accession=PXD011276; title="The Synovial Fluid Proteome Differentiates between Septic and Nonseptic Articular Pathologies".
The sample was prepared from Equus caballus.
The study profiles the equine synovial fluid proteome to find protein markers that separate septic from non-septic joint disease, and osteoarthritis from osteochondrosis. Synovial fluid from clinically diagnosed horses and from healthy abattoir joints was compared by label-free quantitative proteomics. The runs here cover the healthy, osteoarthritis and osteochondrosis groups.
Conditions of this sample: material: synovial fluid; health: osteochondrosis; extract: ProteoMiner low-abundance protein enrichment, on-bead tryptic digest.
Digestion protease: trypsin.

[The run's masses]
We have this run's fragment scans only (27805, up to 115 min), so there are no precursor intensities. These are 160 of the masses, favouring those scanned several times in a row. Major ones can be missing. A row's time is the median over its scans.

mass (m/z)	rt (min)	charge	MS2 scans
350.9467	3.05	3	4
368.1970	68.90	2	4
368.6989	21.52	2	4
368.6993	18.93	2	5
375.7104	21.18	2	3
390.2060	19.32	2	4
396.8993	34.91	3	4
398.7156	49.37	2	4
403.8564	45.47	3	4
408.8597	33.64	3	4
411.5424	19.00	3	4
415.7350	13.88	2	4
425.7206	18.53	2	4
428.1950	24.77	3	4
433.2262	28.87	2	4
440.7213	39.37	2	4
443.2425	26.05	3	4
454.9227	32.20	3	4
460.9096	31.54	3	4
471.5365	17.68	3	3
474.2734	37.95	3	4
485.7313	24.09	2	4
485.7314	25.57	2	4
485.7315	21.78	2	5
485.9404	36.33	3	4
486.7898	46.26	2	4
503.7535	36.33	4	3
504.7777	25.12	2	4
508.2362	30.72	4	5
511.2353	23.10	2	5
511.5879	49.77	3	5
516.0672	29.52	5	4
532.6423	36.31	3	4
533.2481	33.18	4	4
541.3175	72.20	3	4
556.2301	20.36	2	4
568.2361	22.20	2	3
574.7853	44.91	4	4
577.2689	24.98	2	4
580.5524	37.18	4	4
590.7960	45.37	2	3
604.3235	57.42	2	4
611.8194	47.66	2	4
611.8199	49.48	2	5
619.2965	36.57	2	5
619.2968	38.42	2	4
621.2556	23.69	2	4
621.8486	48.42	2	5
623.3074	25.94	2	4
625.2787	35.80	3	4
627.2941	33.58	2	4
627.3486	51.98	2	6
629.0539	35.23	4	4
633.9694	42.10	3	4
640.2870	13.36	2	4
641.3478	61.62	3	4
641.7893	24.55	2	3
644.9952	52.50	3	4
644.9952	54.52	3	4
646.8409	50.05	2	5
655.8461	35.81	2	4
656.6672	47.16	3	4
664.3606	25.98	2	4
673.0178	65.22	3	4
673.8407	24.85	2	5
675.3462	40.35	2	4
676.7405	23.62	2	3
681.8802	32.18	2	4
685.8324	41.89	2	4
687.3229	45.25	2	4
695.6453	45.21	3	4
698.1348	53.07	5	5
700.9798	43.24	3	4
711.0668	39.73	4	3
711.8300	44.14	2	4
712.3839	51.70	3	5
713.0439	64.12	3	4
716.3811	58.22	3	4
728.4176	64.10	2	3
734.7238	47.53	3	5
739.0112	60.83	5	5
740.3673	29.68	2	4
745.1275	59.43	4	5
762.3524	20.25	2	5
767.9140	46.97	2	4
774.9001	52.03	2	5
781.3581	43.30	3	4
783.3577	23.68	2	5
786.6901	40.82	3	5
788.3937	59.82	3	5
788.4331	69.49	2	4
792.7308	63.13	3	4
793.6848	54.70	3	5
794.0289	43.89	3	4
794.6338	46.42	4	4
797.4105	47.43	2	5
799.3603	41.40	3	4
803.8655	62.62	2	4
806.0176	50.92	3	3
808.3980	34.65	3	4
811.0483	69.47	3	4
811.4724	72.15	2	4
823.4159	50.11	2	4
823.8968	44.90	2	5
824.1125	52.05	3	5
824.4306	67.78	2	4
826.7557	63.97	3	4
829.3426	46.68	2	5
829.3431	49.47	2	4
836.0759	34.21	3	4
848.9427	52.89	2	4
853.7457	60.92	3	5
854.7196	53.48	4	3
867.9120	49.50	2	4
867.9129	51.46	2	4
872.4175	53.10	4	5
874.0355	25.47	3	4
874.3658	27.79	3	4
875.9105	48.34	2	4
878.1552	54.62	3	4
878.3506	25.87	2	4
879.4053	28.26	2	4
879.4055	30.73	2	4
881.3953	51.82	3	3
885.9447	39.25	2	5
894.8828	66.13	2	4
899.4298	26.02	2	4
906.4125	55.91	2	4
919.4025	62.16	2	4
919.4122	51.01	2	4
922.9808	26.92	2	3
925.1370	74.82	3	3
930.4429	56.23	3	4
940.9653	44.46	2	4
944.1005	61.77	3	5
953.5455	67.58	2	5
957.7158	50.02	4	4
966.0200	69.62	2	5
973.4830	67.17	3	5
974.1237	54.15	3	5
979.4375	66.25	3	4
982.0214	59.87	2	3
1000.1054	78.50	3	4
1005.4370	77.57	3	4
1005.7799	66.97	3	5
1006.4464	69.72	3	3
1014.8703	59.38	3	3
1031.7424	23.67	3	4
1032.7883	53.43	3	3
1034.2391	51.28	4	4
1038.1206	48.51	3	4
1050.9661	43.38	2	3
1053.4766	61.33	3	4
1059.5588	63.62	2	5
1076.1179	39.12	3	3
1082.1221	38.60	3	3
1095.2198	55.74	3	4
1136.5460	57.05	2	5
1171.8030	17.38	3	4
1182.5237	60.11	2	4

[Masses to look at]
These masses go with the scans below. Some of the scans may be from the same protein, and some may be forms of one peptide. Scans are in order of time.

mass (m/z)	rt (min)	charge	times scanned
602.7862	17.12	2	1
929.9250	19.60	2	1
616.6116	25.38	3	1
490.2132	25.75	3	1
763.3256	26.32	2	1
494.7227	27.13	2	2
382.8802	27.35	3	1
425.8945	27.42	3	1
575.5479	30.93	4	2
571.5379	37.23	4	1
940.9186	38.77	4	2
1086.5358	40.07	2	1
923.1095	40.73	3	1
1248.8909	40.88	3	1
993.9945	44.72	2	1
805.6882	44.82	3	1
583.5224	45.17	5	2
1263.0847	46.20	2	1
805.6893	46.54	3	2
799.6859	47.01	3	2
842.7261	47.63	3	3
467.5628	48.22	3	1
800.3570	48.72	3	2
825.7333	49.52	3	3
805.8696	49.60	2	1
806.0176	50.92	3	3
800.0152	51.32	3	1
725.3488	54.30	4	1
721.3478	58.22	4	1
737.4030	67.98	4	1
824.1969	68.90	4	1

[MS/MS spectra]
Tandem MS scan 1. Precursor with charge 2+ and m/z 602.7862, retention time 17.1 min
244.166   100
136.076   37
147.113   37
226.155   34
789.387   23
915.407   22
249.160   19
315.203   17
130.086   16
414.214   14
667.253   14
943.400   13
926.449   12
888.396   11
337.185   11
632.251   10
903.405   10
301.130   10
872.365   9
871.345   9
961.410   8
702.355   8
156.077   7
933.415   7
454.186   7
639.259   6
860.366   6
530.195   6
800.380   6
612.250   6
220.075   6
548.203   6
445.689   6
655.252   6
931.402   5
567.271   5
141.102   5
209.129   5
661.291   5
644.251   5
Proposed peptides: {"IYHSHIDAPK + an aluminium ion in place of three protons (+23.958 Da) (site open)": "90%"}
From: Ceruloplasmin (CP, F6PQ46)
Fragment assignments: 130.086 = y1-NH3; 136.076 = imm(Y); 147.113 = y1; 226.155 = y2-H2O; 244.166 = y2; 249.160 = a2; 301.130 = int. YH; 315.203 = y3; 414.214 = b3; 445.689 = b7(2+); 454.186 = y4; 567.271 = y5; 872.365 = b7-H2O; 933.415 = a8; 943.400 = b8-H2O; 961.410 = b8

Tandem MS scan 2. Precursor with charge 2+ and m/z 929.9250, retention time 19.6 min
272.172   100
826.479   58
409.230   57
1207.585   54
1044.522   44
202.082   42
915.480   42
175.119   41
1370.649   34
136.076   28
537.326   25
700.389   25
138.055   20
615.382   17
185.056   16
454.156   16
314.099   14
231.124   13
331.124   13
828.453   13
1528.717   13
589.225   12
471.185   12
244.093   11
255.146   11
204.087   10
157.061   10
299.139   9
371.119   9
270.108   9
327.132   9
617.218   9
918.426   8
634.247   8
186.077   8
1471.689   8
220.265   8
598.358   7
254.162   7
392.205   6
Proposed peptides: {"SNEGTYYESQYKHPR": "99%"}
From: Ceruloplasmin (CP, F6PQ46)
Fragment assignments: 136.076 = imm(Y); 175.119 = y1; 185.056 = b2-NH3; 202.082 = b2; 244.093 = int. NE; 254.162 = y2-H2O; 255.146 = y2-NH3; 272.172 = y2; 299.139 = int. YY-CO; 314.099 = b3-NH3; 327.132 = int. YY; 331.124 = b3; 371.119 = b4-NH3; 392.205 = y3-NH3; 409.230 = y3; 471.185 = b5-H2O; 537.326 = y4; 634.247 = b6-H2O; 700.389 = y5; 828.453 = y6; 915.480 = y7; 1044.522 = y8; 1207.585 = y9; 1370.649 = y10; 1471.689 = y11; 1528.717 = y12

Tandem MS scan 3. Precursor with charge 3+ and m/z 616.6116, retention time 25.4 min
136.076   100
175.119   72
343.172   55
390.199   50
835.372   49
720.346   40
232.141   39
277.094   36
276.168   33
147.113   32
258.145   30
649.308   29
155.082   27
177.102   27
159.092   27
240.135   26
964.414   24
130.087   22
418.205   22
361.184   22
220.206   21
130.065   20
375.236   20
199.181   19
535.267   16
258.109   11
Proposed peptides: {"ASQEQSPGVEDANC[+57.0215]VTR": "99%"}
From: Ceruloplasmin (CP, F6PQ46)
Fragment assignments: 175.119 = y1; 276.168 = y2; 375.236 = y3; 535.267 = y4; 649.308 = y5; 720.346 = y6; 835.372 = y7; 964.414 = y8

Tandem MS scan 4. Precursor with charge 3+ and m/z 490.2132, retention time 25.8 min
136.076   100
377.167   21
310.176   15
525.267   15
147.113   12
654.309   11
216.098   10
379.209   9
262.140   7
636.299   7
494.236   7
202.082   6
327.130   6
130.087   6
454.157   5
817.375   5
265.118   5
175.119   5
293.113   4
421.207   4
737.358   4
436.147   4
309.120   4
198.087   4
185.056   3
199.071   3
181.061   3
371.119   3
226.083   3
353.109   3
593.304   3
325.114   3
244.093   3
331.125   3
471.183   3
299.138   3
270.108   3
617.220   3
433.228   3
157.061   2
Compared with scan 2, the neutral mass is about 390.22 Da lighter. Shared peaks include scan 2's b2 and b3. Moved by the same mass: that scan's y4 to 147.113 (y1 here), y5 to 310.176 (y2 here), y7 to 525.267 (y4 here), y8 to 654.309 (y5 here), y9 to 817.375 (y6 here).
Proposed peptides: {"SNEGTYYESQYK": "99%"}
From: Ceruloplasmin (CP, F6PQ46)
Fragment assignments: 130.087 = y1-NH3; 136.076 = imm(Y); 147.113 = y1; 185.056 = b2-NH3; 198.087 = int. SQ-H2O; 202.082 = b2; 216.098 = int. SQ; 265.118 = int. TY; 293.113 = int. YE; 310.176 = y2; 331.125 = b3; 371.119 = b4-NH3; 421.207 = y3-NH3; 471.183 = b5-H2O; 525.267 = y4; 636.299 = y5-H2O; 654.309 = y5; 817.375 = y6
Probable co-eluting peptide: QDGSVDFGR (2+), giving 175.119 = y1; 244.093 = b2; 379.209 = y3; 494.236 = y4; 593.304 = y5; 737.358 = y7

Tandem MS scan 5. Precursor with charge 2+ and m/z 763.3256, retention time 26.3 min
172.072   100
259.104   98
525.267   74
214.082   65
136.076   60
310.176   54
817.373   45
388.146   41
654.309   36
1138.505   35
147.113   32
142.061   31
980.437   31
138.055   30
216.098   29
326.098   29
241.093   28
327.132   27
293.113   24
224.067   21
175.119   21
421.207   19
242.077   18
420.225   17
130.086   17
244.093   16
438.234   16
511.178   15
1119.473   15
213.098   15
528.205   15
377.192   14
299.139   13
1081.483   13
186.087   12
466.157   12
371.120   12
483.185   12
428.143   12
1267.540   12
Against scan 4, the neutral mass is about 57.02 Da heavier. Recurring here: scan 4's y1, y2, y4, y5 and y6. Shifted by that mass: scan 4's b2 to 259.104, b3 to 388.146.
Proposed peptides: {"[+57.0215]-SNEGTYYESQYK": "65%"}
From: Ceruloplasmin (CP, F6PQ46), if the peptide is right
Fragment assignments: 130.086 = y1-NH3; 136.076 = imm(Y); 147.113 = y1; 216.098 = int. SQ; 241.093 = b2-H2O; 242.077 = b2-NH3; 244.093 = int. NE; 259.104 = b2; 293.113 = int. YE; 299.139 = int. YY-CO; 310.176 = y2; 327.132 = int. YY; 371.120 = b3-NH3; 388.146 = b3; 420.225 = y3-H2O; 421.207 = y3-NH3; 428.143 = b4-NH3; 438.234 = y3; 525.267 = y4; 528.205 = b5-H2O; 654.309 = y5; 817.373 = y6; 980.437 = y7; 1081.483 = y8; 1138.505 = y9; 1267.540 = y10

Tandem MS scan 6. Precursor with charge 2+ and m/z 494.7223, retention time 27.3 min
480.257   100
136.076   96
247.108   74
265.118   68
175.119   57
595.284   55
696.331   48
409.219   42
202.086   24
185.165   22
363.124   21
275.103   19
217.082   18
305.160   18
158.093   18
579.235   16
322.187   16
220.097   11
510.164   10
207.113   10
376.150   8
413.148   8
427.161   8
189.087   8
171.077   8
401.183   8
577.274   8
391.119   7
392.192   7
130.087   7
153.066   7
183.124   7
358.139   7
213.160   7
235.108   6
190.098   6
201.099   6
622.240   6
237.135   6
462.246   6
Proposed peptides: {"EYTDASFR": "99%"}
From: Ceruloplasmin (CP, F6PQ46)
Fragment assignments: 136.076 = imm(Y); 158.093 = y1-NH3; 175.119 = y1; 189.087 = int. TD-CO; 207.113 = int. SF-CO; 217.082 = int. TD; 235.108 = int. SF; 265.118 = a2; 275.103 = b2-H2O; 305.160 = y2-NH3; 322.187 = y2; 376.150 = b3-H2O; 392.192 = y3-NH3; 409.219 = y3; 462.246 = y4-H2O; 480.257 = y4; 577.274 = y5-H2O; 595.284 = y5; 696.331 = y6

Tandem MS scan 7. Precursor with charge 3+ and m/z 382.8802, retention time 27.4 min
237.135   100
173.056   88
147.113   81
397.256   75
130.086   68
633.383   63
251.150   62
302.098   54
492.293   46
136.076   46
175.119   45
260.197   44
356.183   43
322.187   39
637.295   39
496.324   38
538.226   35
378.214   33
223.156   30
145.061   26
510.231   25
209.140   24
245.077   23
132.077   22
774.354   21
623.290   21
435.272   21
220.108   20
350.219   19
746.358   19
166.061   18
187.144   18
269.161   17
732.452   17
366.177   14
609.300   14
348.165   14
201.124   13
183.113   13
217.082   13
Proposed peptides: {"IGDEVHVHLK": "99%"}
From: Ceruloplasmin (CP, F6PQ46)
Fragment assignments: 130.086 = y1-NH3; 147.113 = y1; 260.197 = y2; 302.098 = int. GDE; 348.165 = int. EVH-H2O; 350.219 = int. VHL; 366.177 = int. EVH; 397.256 = y3; 496.324 = y4; 633.383 = y5; 732.452 = y6

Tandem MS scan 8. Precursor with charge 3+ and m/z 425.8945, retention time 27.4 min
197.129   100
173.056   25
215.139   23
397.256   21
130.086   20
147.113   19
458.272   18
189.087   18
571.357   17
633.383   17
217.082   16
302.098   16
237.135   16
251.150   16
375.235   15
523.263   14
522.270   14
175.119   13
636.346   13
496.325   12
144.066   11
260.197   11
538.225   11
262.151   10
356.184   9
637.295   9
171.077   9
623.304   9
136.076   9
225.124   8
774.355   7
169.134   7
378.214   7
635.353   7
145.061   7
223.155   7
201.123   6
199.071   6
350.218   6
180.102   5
Relative to scan 7, the neutral mass is about 129.04 Da heavier. The peaks in common include scan 7's y1, y2, y3, y4 and y5.
Proposed peptides: {"EIGDEVHVHLK": "99%"}
From: Ceruloplasmin (CP, F6PQ46)
Fragment assignments: 130.086 = y1-NH3; 147.113 = y1; 215.139 = a2; 225.124 = b2-H2O; 260.197 = y2; 302.098 = int. GDE; 350.218 = int. VHL; 397.256 = y3; 496.325 = y4; 633.383 = y5

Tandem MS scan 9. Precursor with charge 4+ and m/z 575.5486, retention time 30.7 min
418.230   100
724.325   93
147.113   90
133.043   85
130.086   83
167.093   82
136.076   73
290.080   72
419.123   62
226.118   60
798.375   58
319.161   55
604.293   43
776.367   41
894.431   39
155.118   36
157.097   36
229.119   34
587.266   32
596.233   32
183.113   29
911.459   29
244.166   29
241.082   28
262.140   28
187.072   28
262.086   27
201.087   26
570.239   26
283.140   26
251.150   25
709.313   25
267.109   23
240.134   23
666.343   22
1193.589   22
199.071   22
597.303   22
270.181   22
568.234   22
Proposed peptides: {"KAEEEHLGVLGPQLH[+57.0215]ADVGDK": "90%"}
From: Ceruloplasmin (CP, F6PQ46)
Fragment assignments: 130.086 = y1-NH3; 147.113 = y1; 157.097 = int. GV; 183.113 = b2-NH3; 187.072 = int. AD; 201.087 = int. AE; 226.118 = int. PQ; 251.150 = int. HL; 262.140 = y2; 267.109 = int. EH; 270.181 = int. LGV; 283.140 = int. GPQ; 319.161 = y3; 418.230 = y4; 570.239 = b5-NH3; 587.266 = b5; 597.303 = y11(2+); 604.293 = y6; 724.325 = b6; 798.375 = y7; 894.431 = b8; 911.459 = y8; 1193.589 = y11

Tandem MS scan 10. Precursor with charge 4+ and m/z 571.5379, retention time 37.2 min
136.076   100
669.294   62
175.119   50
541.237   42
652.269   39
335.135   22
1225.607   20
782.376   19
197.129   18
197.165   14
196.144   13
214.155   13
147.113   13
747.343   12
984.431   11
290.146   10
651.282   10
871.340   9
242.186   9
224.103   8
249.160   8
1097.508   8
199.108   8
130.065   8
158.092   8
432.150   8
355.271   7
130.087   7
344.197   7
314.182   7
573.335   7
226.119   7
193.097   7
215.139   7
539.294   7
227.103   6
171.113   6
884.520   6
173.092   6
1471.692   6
Proposed peptides: {"KLISVDTEHSDIYLQN[-17.0265]GPDR": "35%"}
From: Ceruloplasmin (CP, F6PQ46), if the peptide is right
Fragment assignments: 136.076 = imm(Y); 158.092 = y1-NH3; 175.119 = y1; 242.186 = b2; 290.146 = y2; 355.271 = b3; 541.237 = y5; 651.282 = y6-H2O; 652.269 = y6-NH3; 669.294 = y6; 782.376 = y7; 1225.607 = b11

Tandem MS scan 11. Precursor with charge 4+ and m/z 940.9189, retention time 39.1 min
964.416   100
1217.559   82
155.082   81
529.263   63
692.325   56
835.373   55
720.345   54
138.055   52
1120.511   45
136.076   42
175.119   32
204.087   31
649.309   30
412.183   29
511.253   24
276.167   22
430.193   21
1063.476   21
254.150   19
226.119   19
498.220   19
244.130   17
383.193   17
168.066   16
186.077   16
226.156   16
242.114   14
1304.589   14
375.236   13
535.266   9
Relative to scan 3, this peptide measures about 1912.83 Da heavier. The peaks in common include scan 3's y1, y2, y3, y4, y5, y6, y7 and y8.
Proposed peptides: {"ADDKVYPGEQYTYVM[+15.9949]HASQEQSPGVEDANC[+57.0215]VTR": "85%"}
From: Ceruloplasmin (CP, F6PQ46)
Fragment assignments: 136.076 = imm(Y); 155.082 = int. PG; 175.119 = y1; 242.114 = int. SPG; 244.130 = int. DK; 254.150 = int. PGV; 276.167 = y2; 375.236 = y3; 383.193 = int. PGVE; 412.183 = b4-H2O; 430.193 = b4; 498.220 = int. PGVED; 511.253 = b5-H2O; 529.263 = b5; 535.266 = y4; 649.309 = y5; 692.325 = b6; 720.345 = y6; 835.373 = y7; 964.416 = y8; 1063.476 = y9; 1120.511 = y10; 1217.559 = y11; 1304.589 = y12

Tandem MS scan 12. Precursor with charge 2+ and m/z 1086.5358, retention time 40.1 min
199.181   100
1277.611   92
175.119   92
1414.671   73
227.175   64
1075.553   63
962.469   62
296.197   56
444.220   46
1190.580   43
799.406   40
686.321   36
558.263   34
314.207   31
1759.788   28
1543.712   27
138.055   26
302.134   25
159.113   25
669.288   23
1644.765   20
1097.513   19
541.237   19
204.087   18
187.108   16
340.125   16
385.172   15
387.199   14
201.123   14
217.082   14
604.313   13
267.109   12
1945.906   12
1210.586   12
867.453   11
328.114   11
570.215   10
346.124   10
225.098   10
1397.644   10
Proposed peptides: {"LISVDTEHSDIYLQNGPDR": "99%"}
From: Ceruloplasmin (CP, F6PQ46)
Fragment assignments: 159.113 = int. SV-CO; 175.119 = y1; 187.108 = int. SV; 199.181 = a2; 201.123 = int. IS; 217.082 = int. DT; 225.098 = int. HS; 227.175 = b2; 267.109 = int. EH; 296.197 = b3-H2O; 302.134 = int. SVD; 314.207 = b3; 328.114 = int. DTE-H2O; 340.125 = int. HSD; 346.124 = int. DTE; 387.199 = y3; 444.220 = y4; 541.237 = y5-NH3; 558.263 = y5; 669.288 = y6-NH3; 686.321 = y6; 799.406 = y7; 962.469 = y8; 1075.553 = y9; 1097.513 = b10; 1190.580 = y10; 1210.586 = b11; 1277.611 = y11; 1397.644 = y12-NH3; 1414.671 = y12; 1543.712 = y13; 1644.765 = y14; 1759.788 = y15

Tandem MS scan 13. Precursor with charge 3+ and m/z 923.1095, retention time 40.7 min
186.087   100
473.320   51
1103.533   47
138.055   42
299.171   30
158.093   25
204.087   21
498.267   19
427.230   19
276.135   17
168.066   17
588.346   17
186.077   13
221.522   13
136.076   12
Proposed peptides: {"[+57.0215]-AGLQAFFQVQDC[+57.0215]NKPSSEDDIRGK": "40%"}
From: Ceruloplasmin (CP, F6PQ46), if the peptide is right
Fragment assignments: 158.093 = a2; 186.087 = b2; 276.135 = int. FQ; 299.171 = b3; 427.230 = b4; 473.320 = y4; 498.267 = b5; 588.346 = y5; 1103.533 = y10

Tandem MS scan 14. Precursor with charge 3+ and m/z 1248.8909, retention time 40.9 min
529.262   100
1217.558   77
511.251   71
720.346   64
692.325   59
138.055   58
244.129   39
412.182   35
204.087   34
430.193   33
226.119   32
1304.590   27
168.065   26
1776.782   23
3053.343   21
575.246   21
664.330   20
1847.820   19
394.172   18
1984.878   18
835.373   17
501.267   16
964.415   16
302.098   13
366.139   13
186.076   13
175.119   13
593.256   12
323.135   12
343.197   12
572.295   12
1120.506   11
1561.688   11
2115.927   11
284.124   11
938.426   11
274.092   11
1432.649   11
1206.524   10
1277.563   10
Compared with scan 11, this peptide measures about 16.00 Da lighter. Shared peaks include that scan's b6, y1, y6, y7, y8, y10, y11 and y12.
Proposed peptides: {"ADDKVYPGEQYTYVMHASQEQSPGVEDANC[+57.0215]VTR": "99%"}
From: Ceruloplasmin (CP, F6PQ46)
Fragment assignments: 175.119 = y1; 244.129 = int. DK; 284.124 = int. PGE; 302.098 = b3; 343.197 = int. DKV; 412.182 = b4-H2O; 430.193 = b4; 501.267 = a5; 511.251 = b5-H2O; 529.262 = b5; 575.246 = int. PGEQY; 664.330 = a6; 692.325 = b6; 720.346 = y6; 835.373 = y7; 964.415 = y8; 1120.506 = y10; 1217.558 = y11; 1304.590 = y12; 1432.649 = y13; 1561.688 = y14; 1776.782 = y16; 1847.820 = y17; 1984.878 = y18; 2115.927 = y19; 3053.343 = y27

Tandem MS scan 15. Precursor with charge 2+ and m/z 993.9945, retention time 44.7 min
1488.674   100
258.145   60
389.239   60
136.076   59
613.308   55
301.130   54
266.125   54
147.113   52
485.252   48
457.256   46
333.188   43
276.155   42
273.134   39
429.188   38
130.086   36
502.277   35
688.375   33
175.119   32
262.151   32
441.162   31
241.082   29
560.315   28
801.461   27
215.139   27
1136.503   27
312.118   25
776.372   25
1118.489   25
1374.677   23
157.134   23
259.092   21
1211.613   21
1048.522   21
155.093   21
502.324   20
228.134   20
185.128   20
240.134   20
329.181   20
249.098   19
Proposed peptides: {"ALYHQYTDGSFTTILEK": "99%"}
From: Ceruloplasmin (CP, F6PQ46)
Fragment assignments: 130.086 = y1-NH3; 136.076 = imm(Y); 147.113 = y1; 157.134 = a2; 185.128 = b2; 215.139 = int. TI; 258.145 = y2-H2O; 266.125 = int. HQ; 273.134 = int. YH-CO; 276.155 = y2; 301.130 = int. YH; 389.239 = y3; 429.188 = int. YHQ; 457.256 = a4; 485.252 = b4; 502.324 = y4; 613.308 = b5; 776.372 = b6; 1118.489 = b10-H2O; 1136.503 = b10; 1211.613 = y11; 1374.677 = y12

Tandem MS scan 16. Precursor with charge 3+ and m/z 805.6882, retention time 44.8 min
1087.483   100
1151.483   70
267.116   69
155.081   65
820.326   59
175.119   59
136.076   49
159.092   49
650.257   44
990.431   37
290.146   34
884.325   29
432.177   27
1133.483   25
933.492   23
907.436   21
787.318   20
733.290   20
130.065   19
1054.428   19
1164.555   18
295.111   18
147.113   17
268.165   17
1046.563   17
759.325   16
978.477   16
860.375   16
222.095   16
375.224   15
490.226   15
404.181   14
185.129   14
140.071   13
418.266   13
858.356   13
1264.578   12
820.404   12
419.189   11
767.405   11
Proposed peptides: {"MYSVNGHAFGSLPGLSM[+15.9949]C[+57.0215]AEDR": "99%"}
From: Ceruloplasmin (CP, F6PQ46)
Fragment assignments: 136.076 = imm(Y); 155.081 = int. PG; 175.119 = y1; 267.116 = a2; 268.165 = int. LPG; 290.146 = y2; 295.111 = b2; 419.189 = y3; 490.226 = y4; 650.257 = y5; 733.290 = y6-CH4SO; 820.326 = y7-CH4SO; 860.375 = b8; 884.325 = y7; 990.431 = y9-CH4SO; 1054.428 = y9; 1087.483 = y10-CH4SO; 1133.483 = b11-H2O; 1264.578 = b12

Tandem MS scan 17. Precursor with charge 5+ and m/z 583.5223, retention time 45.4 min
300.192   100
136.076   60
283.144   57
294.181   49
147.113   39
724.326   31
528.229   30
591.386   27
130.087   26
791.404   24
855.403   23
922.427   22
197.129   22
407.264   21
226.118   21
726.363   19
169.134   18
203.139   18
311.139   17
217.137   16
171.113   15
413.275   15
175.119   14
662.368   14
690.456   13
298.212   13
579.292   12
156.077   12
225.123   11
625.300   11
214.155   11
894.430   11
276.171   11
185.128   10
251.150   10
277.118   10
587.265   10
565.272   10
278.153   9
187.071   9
Relative to scan 9, the neutral mass is about 614.41 Da heavier. Shared peaks include scan 9's b5, b6, b8 and y1.
Proposed peptides: {"KAEEEHLGVLGPQLHADVGDKVAIIFK": "90%"}
From: Ceruloplasmin (CP, F6PQ46)
Fragment assignments: 130.087 = y1-NH3; 147.113 = y1; 276.171 = y2-H2O; 294.181 = y2; 298.212 = int. AII; 407.264 = y3; 587.265 = b5; 591.386 = y5; 690.456 = y6; 724.326 = b6; 894.430 = b8

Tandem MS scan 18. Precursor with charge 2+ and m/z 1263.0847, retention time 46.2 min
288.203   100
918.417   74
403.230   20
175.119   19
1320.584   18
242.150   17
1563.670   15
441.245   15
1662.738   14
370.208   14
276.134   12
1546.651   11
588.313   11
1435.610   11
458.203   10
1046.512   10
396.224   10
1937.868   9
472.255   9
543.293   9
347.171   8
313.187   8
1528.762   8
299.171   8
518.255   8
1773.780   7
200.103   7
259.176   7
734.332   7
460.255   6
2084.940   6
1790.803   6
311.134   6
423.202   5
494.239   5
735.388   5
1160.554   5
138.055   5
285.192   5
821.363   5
Proposed peptides: {"AGLQAFFQVQDC[+57.0215]NKPSSEDDIR": "99%"}
From: Ceruloplasmin (CP, F6PQ46)
Fragment assignments: 175.119 = y1; 200.103 = int. QA; 242.150 = b3; 276.134 = int. FQ; 288.203 = y2; 299.171 = int. GLQ; 313.187 = int. LQA; 347.171 = int. QAF; 370.208 = b4; 403.230 = y3; 423.202 = int. FFQ; 441.245 = b5; 460.255 = int. LQAF; 494.239 = int. QAFF; 518.255 = y4; 588.313 = b6; 734.332 = y6; 735.388 = b7; 821.363 = y7; 918.417 = y8; 1046.512 = y9; 1160.554 = y10; 1320.584 = y11; 1435.610 = y12; 1546.651 = y13-NH3; 1563.670 = y13; 1662.738 = y14; 1773.780 = y15-NH3; 1790.803 = y15; 1937.868 = y16; 2084.940 = y17

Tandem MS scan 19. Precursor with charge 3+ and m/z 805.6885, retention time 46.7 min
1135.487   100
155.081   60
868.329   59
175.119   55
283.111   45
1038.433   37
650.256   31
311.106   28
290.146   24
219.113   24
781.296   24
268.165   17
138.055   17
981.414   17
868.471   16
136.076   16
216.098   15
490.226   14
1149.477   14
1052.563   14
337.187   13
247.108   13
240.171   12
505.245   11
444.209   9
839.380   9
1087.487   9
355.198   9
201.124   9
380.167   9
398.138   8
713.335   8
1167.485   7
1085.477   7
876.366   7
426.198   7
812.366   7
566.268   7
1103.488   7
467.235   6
Same precursor as scan 16, but 2 min later. A modification may sit on another residue here, which would move the fragments between the two sites. Shared peaks include scan 16's y1, y2, y4 and y5.
Proposed peptides: {"M[+15.9949]YSVNGHAFGSLPGLSMC[+57.0215]AEDR": "99%"}
From: Ceruloplasmin (CP, F6PQ46)
Fragment assignments: 136.076 = imm(Y); 155.081 = int. PG; 175.119 = y1; 201.124 = int. SL; 219.113 = int. AF; 247.108 = b2-CH4SO; 268.165 = int. LPG; 283.111 = a2; 290.146 = y2; 311.106 = b2; 355.198 = int. GSLP; 380.167 = int. NGHA; 398.138 = b3; 490.226 = y4; 650.256 = y5; 781.296 = y6; 812.366 = b8-CH4SO; 868.329 = y7; 876.366 = b8; 981.414 = y8; 1038.433 = y9; 1103.488 = b11-CH4SO; 1135.487 = y10; 1149.477 = b11-H2O; 1167.485 = b11
Probable co-eluting peptide: TGGLDLPSPPTDTPLK (2+), giving 216.098 = b3; 444.209 = b5; 868.471 = y8; 1052.563 = y10

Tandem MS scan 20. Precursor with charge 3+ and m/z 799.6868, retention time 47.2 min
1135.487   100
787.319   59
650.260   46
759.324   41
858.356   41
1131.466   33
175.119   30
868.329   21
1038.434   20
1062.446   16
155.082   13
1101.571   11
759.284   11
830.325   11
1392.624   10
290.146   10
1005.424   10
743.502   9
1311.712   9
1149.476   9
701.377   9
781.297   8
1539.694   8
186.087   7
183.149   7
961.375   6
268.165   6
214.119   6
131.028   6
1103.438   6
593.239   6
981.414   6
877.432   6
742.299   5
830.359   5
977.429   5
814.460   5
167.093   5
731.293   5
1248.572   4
Relative to scan 19, the neutral mass is about 18.01 Da lighter. Recurring here: scan 19's y1, y2, y6, y7, y8, y9 and y10. Shifted by that mass: that scan's b8 to 858.356, b11 to 1149.476.
Proposed peptides: {"M[+15.9949]YS[-18.0106]VNGHAFGSLPGLSMC[+57.0215]AEDR": "85%"}
From: Ceruloplasmin (CP, F6PQ46)
Fragment assignments: 155.082 = int. PG; 175.119 = y1; 214.119 = int. VN; 268.165 = int. LPG; 290.146 = y2; 593.239 = b5; 650.260 = b6; 759.324 = a7; 781.297 = y6; 787.319 = b7; 830.359 = a8; 858.356 = b8; 868.329 = y7; 977.429 = a9; 981.414 = y8; 1005.424 = b9; 1038.434 = y9; 1062.446 = b10; 1131.466 = b11-H2O; 1135.487 = y10; 1149.476 = b11; 1248.572 = y11; 1392.624 = y13; 1539.694 = y14

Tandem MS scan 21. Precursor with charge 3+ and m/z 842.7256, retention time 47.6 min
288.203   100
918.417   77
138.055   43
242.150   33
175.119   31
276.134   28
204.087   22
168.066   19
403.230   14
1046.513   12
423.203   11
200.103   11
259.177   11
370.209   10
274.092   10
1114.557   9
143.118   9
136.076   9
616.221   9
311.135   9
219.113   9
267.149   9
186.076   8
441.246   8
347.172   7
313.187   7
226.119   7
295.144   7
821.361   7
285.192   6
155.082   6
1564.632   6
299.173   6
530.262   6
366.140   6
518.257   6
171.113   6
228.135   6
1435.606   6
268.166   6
Proposed peptides: {"AGLQAFFQVQ[+0.9840]DC[+57.0215]NKPSSEDDIR": "45%", "AGLQAFFQ[+0.9840]VQDC[+57.0215]NKPSSEDDIR": "25%", "AGLQAFFQVQDC[+57.0215]NKPSSEDDIR selected as M+1": "15%", "AGLQAFFQVQDC[+57.0215]N[+0.9840]KPSSEDDIR": "10%"}
From: Ceruloplasmin (CP, F6PQ46)
Fragment assignments, taking the likeliest candidate: 143.118 = int. GL-CO; 171.113 = int. GL; 175.119 = y1; 200.103 = int. QA; 219.113 = int. AF; 228.135 = int. QV; 242.150 = b3; 267.149 = int. FF-CO; 276.134 = int. FQ; 288.203 = y2; 295.144 = int. FF; 299.173 = int. GLQ; 313.187 = int. LQA; 347.172 = int. QAF; 370.209 = b4; 403.230 = y3; 423.203 = int. FFQ; 441.246 = b5; 518.257 = y4; 821.361 = y7; 918.417 = y8; 1046.513 = y9; 1435.606 = y12

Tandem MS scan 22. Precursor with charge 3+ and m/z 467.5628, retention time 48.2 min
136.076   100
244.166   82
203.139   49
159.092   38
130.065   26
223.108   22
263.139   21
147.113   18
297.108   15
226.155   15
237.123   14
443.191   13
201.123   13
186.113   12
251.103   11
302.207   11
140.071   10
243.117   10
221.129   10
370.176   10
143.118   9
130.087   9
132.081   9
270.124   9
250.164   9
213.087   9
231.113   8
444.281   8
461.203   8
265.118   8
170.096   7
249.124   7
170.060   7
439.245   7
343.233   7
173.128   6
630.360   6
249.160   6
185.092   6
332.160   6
Proposed peptides: {"ETFTYEWTVPK": "99%"}
From: Ceruloplasmin (CP, F6PQ46)
Fragment assignments: 130.087 = y1-NH3; 136.076 = imm(Y); 147.113 = y1; 159.092 = imm(W); 173.128 = int. TV-CO; 201.123 = int. TV; 213.087 = b2-H2O; 221.129 = int. TF-CO; 226.155 = y2-H2O; 231.113 = int. TF-H2O; 237.123 = int. TY-CO; 244.166 = y2; 249.124 = int. TF; 265.118 = int. TY; 343.233 = y3; 444.281 = y4; 461.203 = b4-H2O; 630.360 = y5

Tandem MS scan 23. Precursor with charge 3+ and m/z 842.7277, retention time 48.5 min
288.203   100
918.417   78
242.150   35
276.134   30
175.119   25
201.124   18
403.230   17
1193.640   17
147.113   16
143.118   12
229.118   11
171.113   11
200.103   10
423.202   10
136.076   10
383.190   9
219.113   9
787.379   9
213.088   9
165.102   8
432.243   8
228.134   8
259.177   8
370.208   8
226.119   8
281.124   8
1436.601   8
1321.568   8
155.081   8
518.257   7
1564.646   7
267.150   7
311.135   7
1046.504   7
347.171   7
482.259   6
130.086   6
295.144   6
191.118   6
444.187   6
Against scan 18, the neutral mass is about 1.01 Da heavier. Recurring here: that scan's b3, b4, y1, y2, y3, y4, y8 and y9. Moved by the same mass: scan 18's y11 to 1321.568, y12 to 1436.601, y13 to 1564.646.
Proposed peptides: {"AGLQAFFQVQDC[+57.0215]N[+0.9840]KPSSEDDIR": "98%"}
From: Ceruloplasmin (CP, F6PQ46)
Fragment assignments: 143.118 = int. GL-CO; 171.113 = int. GL; 175.119 = y1; 191.118 = int. AF-CO; 200.103 = int. QA; 201.124 = int. DI-CO; 219.113 = int. AF; 228.134 = int. QV; 229.118 = int. DI; 242.150 = b3; 267.150 = int. FF-CO; 276.134 = int. FQ; 288.203 = y2; 295.144 = int. FF; 347.171 = int. QAF; 370.208 = b4; 403.230 = y3; 423.202 = int. FFQ; 518.257 = y4; 918.417 = y8; 1046.504 = y9; 1321.568 = y11; 1436.601 = y12; 1564.646 = y13

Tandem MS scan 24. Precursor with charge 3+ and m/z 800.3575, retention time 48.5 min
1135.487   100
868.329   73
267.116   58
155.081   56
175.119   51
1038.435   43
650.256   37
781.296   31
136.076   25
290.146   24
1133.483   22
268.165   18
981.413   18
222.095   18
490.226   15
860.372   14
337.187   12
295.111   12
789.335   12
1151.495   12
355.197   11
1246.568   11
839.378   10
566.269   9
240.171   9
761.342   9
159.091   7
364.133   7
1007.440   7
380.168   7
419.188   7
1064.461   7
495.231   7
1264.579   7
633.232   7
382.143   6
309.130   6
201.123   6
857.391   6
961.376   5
Against scan 16, the neutral mass is about 15.99 Da lighter. Shared peaks include that scan's b2, b8, b12, y1, y2, y3, y4 and y5. Shifted by that mass: scan 16's y7 to 868.329, y9 to 1038.435.
Proposed peptides: {"MYSVNGHAFGSLPGLSMC[+57.0215]AEDR": "99%"}
From: Ceruloplasmin (CP, F6PQ46)
Fragment assignments: 136.076 = imm(Y); 155.081 = int. PG; 175.119 = y1; 201.123 = int. SL; 267.116 = a2; 268.165 = int. LPG; 290.146 = y2; 295.111 = b2; 309.130 = int. NGH; 355.197 = int. GSLP; 364.133 = b3-H2O; 380.168 = int. NGHA; 382.143 = b3; 419.188 = y3; 490.226 = y4; 633.232 = y5-NH3; 650.256 = y5; 761.342 = y14-H2O(2+); 781.296 = y6; 789.335 = b7; 860.372 = b8; 868.329 = y7; 981.413 = y8; 1007.440 = b9; 1038.435 = y9; 1064.461 = b10; 1133.483 = b11-H2O; 1135.487 = y10; 1151.495 = b11; 1246.568 = b12-H2O; 1264.579 = b12

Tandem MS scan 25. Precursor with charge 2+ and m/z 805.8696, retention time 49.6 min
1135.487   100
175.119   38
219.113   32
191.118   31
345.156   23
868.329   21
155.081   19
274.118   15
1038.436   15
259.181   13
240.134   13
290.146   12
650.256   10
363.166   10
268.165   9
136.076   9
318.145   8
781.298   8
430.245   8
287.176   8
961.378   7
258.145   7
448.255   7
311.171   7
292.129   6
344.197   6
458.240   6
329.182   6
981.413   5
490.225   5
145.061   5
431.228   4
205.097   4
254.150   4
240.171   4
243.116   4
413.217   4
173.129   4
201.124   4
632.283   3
Against scan 24, this peptide measures about 788.33 Da lighter. Shared peaks include scan 24's y2, y4, y5, y6, y7, y8, y9 and y10. Moved by the same mass: that scan's b9 to 219.113 (b2 here), b11 to 363.166 (b4 here).
Proposed peptides: {"AFGSLPGLSMC[+57.0215]AEDR": "99%"}
From: Ceruloplasmin (CP, F6PQ46)
Fragment assignments: 145.061 = int. GS; 155.081 = int. PG; 173.129 = int. SL-CO; 175.119 = y1; 191.118 = a2; 201.124 = int. SL; 205.097 = int. FG; 219.113 = b2; 240.134 = int. GSL-H2O; 258.145 = int. GSL; 268.165 = int. LPG; 274.118 = int. FGS-H2O; 290.146 = y2; 292.129 = int. FGS; 345.156 = b4-H2O; 363.166 = b4; 458.240 = b5-H2O; 490.225 = y4; 650.256 = y5; 781.298 = y6; 868.329 = y7; 981.413 = y8; 1038.436 = y9; 1135.487 = y10

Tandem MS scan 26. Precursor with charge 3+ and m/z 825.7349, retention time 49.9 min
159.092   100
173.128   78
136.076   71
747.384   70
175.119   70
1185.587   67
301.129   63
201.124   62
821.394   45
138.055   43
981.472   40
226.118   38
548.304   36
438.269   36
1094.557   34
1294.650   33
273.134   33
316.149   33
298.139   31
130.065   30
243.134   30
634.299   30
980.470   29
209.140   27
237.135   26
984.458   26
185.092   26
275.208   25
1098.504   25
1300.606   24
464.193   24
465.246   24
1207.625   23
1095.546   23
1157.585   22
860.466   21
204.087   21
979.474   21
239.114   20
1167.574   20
Proposed peptides: {"HYYIGIIETTWNYASDSGEKK": "99%"}
From: Ceruloplasmin (CP, F6PQ46)
Fragment assignments: 136.076 = imm(Y); 159.092 = imm(W); 273.134 = a2; 275.208 = y2; 301.129 = b2; 464.193 = b3; 548.304 = y5; 634.299 = b5; 747.384 = b6; 821.394 = y8; 860.466 = b7; 984.458 = y9; 1098.504 = y10

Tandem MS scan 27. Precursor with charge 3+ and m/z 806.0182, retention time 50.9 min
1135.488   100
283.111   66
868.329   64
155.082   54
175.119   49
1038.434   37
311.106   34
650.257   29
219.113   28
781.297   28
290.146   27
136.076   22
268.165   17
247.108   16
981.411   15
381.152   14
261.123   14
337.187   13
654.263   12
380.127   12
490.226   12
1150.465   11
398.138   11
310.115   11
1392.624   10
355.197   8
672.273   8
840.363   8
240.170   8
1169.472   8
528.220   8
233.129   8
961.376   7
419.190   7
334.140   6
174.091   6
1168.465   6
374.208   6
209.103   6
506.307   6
Compared with scan 19, the neutral mass is about 0.99 Da heavier. The peaks in common include that scan's y2, y4, y5, y6, y7, y8, y9 and y10. Moved by the same mass: that scan's b11 to 1168.465.
Proposed peptides: {"M[+15.9949]YSVN[+0.9840]GHAFGSLPGLSMC[+57.0215]AEDR": "90%"}
From: Ceruloplasmin (CP, F6PQ46)
Fragment assignments: 136.076 = imm(Y); 155.082 = int. PG; 175.119 = y1; 209.103 = int. HA; 219.113 = int. AF; 247.108 = b2-CH4SO; 268.165 = int. LPG; 283.111 = a2; 290.146 = y2; 310.115 = int. N[+0.9840]GH; 311.106 = b2; 334.140 = b3-CH4SO; 355.197 = int. GSLP; 380.127 = b3-H2O; 381.152 = int. N[+0.9840]GHA; 398.138 = b3; 419.190 = y3; 490.226 = y4; 650.257 = y5; 781.297 = y6; 868.329 = y7; 981.411 = y8; 1038.434 = y9; 1135.488 = y10; 1150.465 = b11-H2O; 1168.465 = b11; 1169.472 = b11 iso1; 1392.624 = y13

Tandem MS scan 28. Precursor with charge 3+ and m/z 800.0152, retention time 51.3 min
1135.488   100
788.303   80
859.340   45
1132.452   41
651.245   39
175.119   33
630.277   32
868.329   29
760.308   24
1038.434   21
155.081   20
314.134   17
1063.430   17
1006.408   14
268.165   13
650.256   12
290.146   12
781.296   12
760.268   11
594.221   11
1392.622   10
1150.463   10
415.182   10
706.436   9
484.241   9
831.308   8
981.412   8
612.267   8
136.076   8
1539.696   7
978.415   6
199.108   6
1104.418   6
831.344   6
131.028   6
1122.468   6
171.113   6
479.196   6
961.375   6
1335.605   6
Compared with scan 16, the neutral mass is about 17.02 Da lighter. The peaks in common include that scan's y1, y2 and y5.
Proposed peptides: {"M[+15.9949]YSVN[-17.0265]GHAFGSLPGLSMC[+57.0215]AEDR": "75%"}
From: Ceruloplasmin (CP, F6PQ46), if the peptide is right
Fragment assignments: 136.076 = imm(Y); 155.081 = int. PG; 171.113 = int. GL; 175.119 = y1; 268.165 = int. LPG; 290.146 = y2; 479.196 = b4-H2O; 594.221 = b5; 650.256 = y5; 651.245 = b6; 760.308 = a7; 781.296 = y6; 788.303 = b7; 831.344 = a8; 859.340 = b8; 868.329 = y7; 978.415 = a9; 981.412 = y8; 1006.408 = b9; 1038.434 = y9; 1063.430 = b10; 1122.468 = a11; 1132.452 = b11-H2O; 1135.488 = y10; 1150.463 = b11; 1335.605 = y12; 1392.622 = y13; 1539.696 = y14

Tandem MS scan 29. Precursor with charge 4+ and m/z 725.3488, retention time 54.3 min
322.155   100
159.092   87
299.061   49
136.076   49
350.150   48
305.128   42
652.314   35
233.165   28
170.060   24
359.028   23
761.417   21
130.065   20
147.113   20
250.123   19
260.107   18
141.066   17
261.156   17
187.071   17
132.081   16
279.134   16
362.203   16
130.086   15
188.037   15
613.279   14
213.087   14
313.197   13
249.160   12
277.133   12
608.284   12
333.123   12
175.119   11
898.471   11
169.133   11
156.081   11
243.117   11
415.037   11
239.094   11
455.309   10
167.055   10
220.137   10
Proposed peptides: {"WYLFGM[+15.9949]GNEVDVHAAFFHGQTLTNK": "90%"}
From: Ceruloplasmin (CP, F6PQ46)
Fragment assignments: 130.086 = y1-NH3; 136.076 = imm(Y); 147.113 = y1; 159.092 = imm(W); 261.156 = y2; 322.155 = a2; 350.150 = b2; 362.203 = y3; 761.417 = y7; 898.471 = y8

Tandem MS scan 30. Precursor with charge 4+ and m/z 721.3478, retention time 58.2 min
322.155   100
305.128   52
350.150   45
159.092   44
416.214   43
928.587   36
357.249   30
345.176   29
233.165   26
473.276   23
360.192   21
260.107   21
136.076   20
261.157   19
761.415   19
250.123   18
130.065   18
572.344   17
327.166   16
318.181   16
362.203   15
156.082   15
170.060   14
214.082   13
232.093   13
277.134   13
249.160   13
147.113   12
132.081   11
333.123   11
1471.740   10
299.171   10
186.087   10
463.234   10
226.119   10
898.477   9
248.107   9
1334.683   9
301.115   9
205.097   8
Against scan 29, this peptide measures about 16.00 Da lighter. Shared peaks include scan 29's b2, y1, y2, y3, y7 and y8.
Proposed peptides: {"WYLFGMGNEVDVHAAFFHGQTLTNK": "90%"}
From: Ceruloplasmin (CP, F6PQ46)
Fragment assignments: 136.076 = imm(Y); 147.113 = y1; 159.092 = imm(W); 186.087 = int. GQ; 205.097 = int. FG; 261.157 = y2; 301.115 = int. GNE; 318.181 = int. LFG; 322.155 = a2; 345.176 = y3-NH3; 350.150 = b2; 362.203 = y3; 463.234 = b3; 761.415 = y7; 898.477 = y8; 1334.683 = y12; 1471.740 = y13

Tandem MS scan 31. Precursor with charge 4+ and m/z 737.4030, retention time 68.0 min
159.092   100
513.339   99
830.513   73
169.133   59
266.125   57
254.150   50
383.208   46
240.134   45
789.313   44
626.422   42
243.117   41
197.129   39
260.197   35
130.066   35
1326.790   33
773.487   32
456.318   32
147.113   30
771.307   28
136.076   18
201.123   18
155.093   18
Proposed peptides: {"HQYTDGSFTTILEKPVWLGFLGPVIK": "90%"}
From: Ceruloplasmin (CP, F6PQ46)
Fragment assignments: 136.076 = imm(Y); 147.113 = y1; 159.092 = imm(W); 169.133 = int. PV-CO; 197.129 = int. PV; 254.150 = int. GPV; 260.197 = y2; 266.125 = b2; 383.208 = int. PVW; 456.318 = y4; 513.339 = y5; 626.422 = y6; 771.307 = b7-H2O; 773.487 = y7; 789.313 = b7; 830.513 = y8

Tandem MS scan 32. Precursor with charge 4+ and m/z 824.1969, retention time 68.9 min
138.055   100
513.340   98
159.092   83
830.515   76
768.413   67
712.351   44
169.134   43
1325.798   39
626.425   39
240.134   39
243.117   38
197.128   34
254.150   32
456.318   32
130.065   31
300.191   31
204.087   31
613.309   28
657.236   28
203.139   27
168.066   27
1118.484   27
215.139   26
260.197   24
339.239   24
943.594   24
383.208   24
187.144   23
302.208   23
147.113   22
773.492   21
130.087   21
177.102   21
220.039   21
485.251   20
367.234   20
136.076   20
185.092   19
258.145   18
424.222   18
Compared with scan 31, the neutral mass is about 347.18 Da heavier. The peaks in common include scan 31's y1, y2, y4, y5, y6, y7 and y8. Moved by the same mass: scan 31's b2 to 613.309 (b5 here).
Proposed peptides: {"ALYHQYTDGSFTTILEKPVWLGFLGPVIK": "90%"}
From: Ceruloplasmin (CP, F6PQ46)
Fragment assignments: 130.087 = y1-NH3; 136.076 = imm(Y); 147.113 = y1; 159.092 = imm(W); 169.134 = int. PV-CO; 187.144 = int. TI-CO; 197.128 = int. PV; 215.139 = int. TI; 240.134 = int. EK-H2O; 254.150 = int. GPV; 258.145 = int. EK; 260.197 = y2; 367.234 = int. LGPV; 383.208 = int. PVW; 456.318 = y4; 485.251 = b4; 513.340 = y5; 613.309 = b5; 626.425 = y6; 773.492 = y7; 830.515 = y8; 943.594 = y9; 1118.484 = b10-H2O; 1325.798 = y12

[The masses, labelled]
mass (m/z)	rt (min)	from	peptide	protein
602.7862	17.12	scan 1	IYHSHIDAPK with an aluminium ion in place of three protons (+23.958 Da) (unlocalised)	Ceruloplasmin (F6PQ46)
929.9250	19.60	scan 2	SNEGTYYESQYKHPR	Ceruloplasmin (F6PQ46)
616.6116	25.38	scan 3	ASQEQSPGVEDANC[+57.0215]VTR	Ceruloplasmin (F6PQ46)
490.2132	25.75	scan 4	SNEGTYYESQYK	Ceruloplasmin (F6PQ46)
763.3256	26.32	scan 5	[+57.0215]-SNEGTYYESQYK (uncertain)	Ceruloplasmin (F6PQ46), if the peptide is right
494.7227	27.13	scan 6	EYTDASFR	Ceruloplasmin (F6PQ46)
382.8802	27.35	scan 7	IGDEVHVHLK	Ceruloplasmin (F6PQ46)
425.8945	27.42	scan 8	EIGDEVHVHLK	Ceruloplasmin (F6PQ46)
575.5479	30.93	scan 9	KAEEEHLGVLGPQLH[+57.0215]ADVGDK	Ceruloplasmin (F6PQ46)
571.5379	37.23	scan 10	KLISVDTEHSDIYLQN[-17.0265]GPDR (only a guess)	Ceruloplasmin (F6PQ46), if the peptide is right
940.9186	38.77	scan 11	ADDKVYPGEQYTYVM[+15.9949]HASQEQSPGVEDANC[+57.0215]VTR	Ceruloplasmin (F6PQ46)
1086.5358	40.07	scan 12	LISVDTEHSDIYLQNGPDR	Ceruloplasmin (F6PQ46)
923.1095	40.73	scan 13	[+57.0215]-AGLQAFFQVQDC[+57.0215]NKPSSEDDIRGK (only a guess)	Ceruloplasmin (F6PQ46), if the peptide is right
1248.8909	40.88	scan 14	ADDKVYPGEQYTYVMHASQEQSPGVEDANC[+57.0215]VTR	Ceruloplasmin (F6PQ46)
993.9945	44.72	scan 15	ALYHQYTDGSFTTILEK	Ceruloplasmin (F6PQ46)
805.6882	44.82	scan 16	MYSVNGHAFGSLPGLSM[+15.9949]C[+57.0215]AEDR	Ceruloplasmin (F6PQ46)
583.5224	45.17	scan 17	KAEEEHLGVLGPQLHADVGDKVAIIFK	Ceruloplasmin (F6PQ46)
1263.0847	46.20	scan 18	AGLQAFFQVQDC[+57.0215]NKPSSEDDIR	Ceruloplasmin (F6PQ46)
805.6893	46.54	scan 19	M[+15.9949]YSVNGHAFGSLPGLSMC[+57.0215]AEDR	Ceruloplasmin (F6PQ46)
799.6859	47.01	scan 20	M[+15.9949]YS[-18.0106]VNGHAFGSLPGLSMC[+57.0215]AEDR	Ceruloplasmin (F6PQ46)
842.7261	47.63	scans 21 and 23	AGLQAFFQVQDC[+57.0215]N[+0.9840]KPSSEDDIR	Ceruloplasmin (F6PQ46)
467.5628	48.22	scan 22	ETFTYEWTVPK	Ceruloplasmin (F6PQ46)
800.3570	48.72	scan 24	MYSVNGHAFGSLPGLSMC[+57.0215]AEDR	Ceruloplasmin (F6PQ46)
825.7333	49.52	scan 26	HYYIGIIETTWNYASDSGEKK	Ceruloplasmin (F6PQ46)
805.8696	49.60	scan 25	AFGSLPGLSMC[+57.0215]AEDR	Ceruloplasmin (F6PQ46)
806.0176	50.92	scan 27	M[+15.9949]YSVN[+0.9840]GHAFGSLPGLSMC[+57.0215]AEDR	Ceruloplasmin (F6PQ46)
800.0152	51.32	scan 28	M[+15.9949]YSVN[-17.0265]GHAFGSLPGLSMC[+57.0215]AEDR (uncertain)	Ceruloplasmin (F6PQ46), if the peptide is right
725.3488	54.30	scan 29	WYLFGM[+15.9949]GNEVDVHAAFFHGQTLTNK	Ceruloplasmin (F6PQ46)
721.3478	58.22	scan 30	WYLFGMGNEVDVHAAFFHGQTLTNK	Ceruloplasmin (F6PQ46)
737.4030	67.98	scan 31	HQYTDGSFTTILEKPVWLGFLGPVIK	Ceruloplasmin (F6PQ46)
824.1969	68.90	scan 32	ALYHQYTDGSFTTILEKPVWLGFLGPVIK	Ceruloplasmin (F6PQ46)

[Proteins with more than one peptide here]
- Scans 1, 2, 3, 4, 6, 7, 8, 9, 11, 12, 14, 15, 16, 17, 18, 19, 20, 21, 22, 23, 24, 25, 26, 27, 29, 30, 31 and 32: 20 peptides of Ceruloplasmin (CP, F6PQ46). These scans cover residues 22-61, 69-97, 99-109, 144-186, 258-279, 282-306, 345-366, 426-433, 484-498, 512-522 and 799-825 of its 1066 residues. Scans 5, 10, 13 and 28 may belong here too.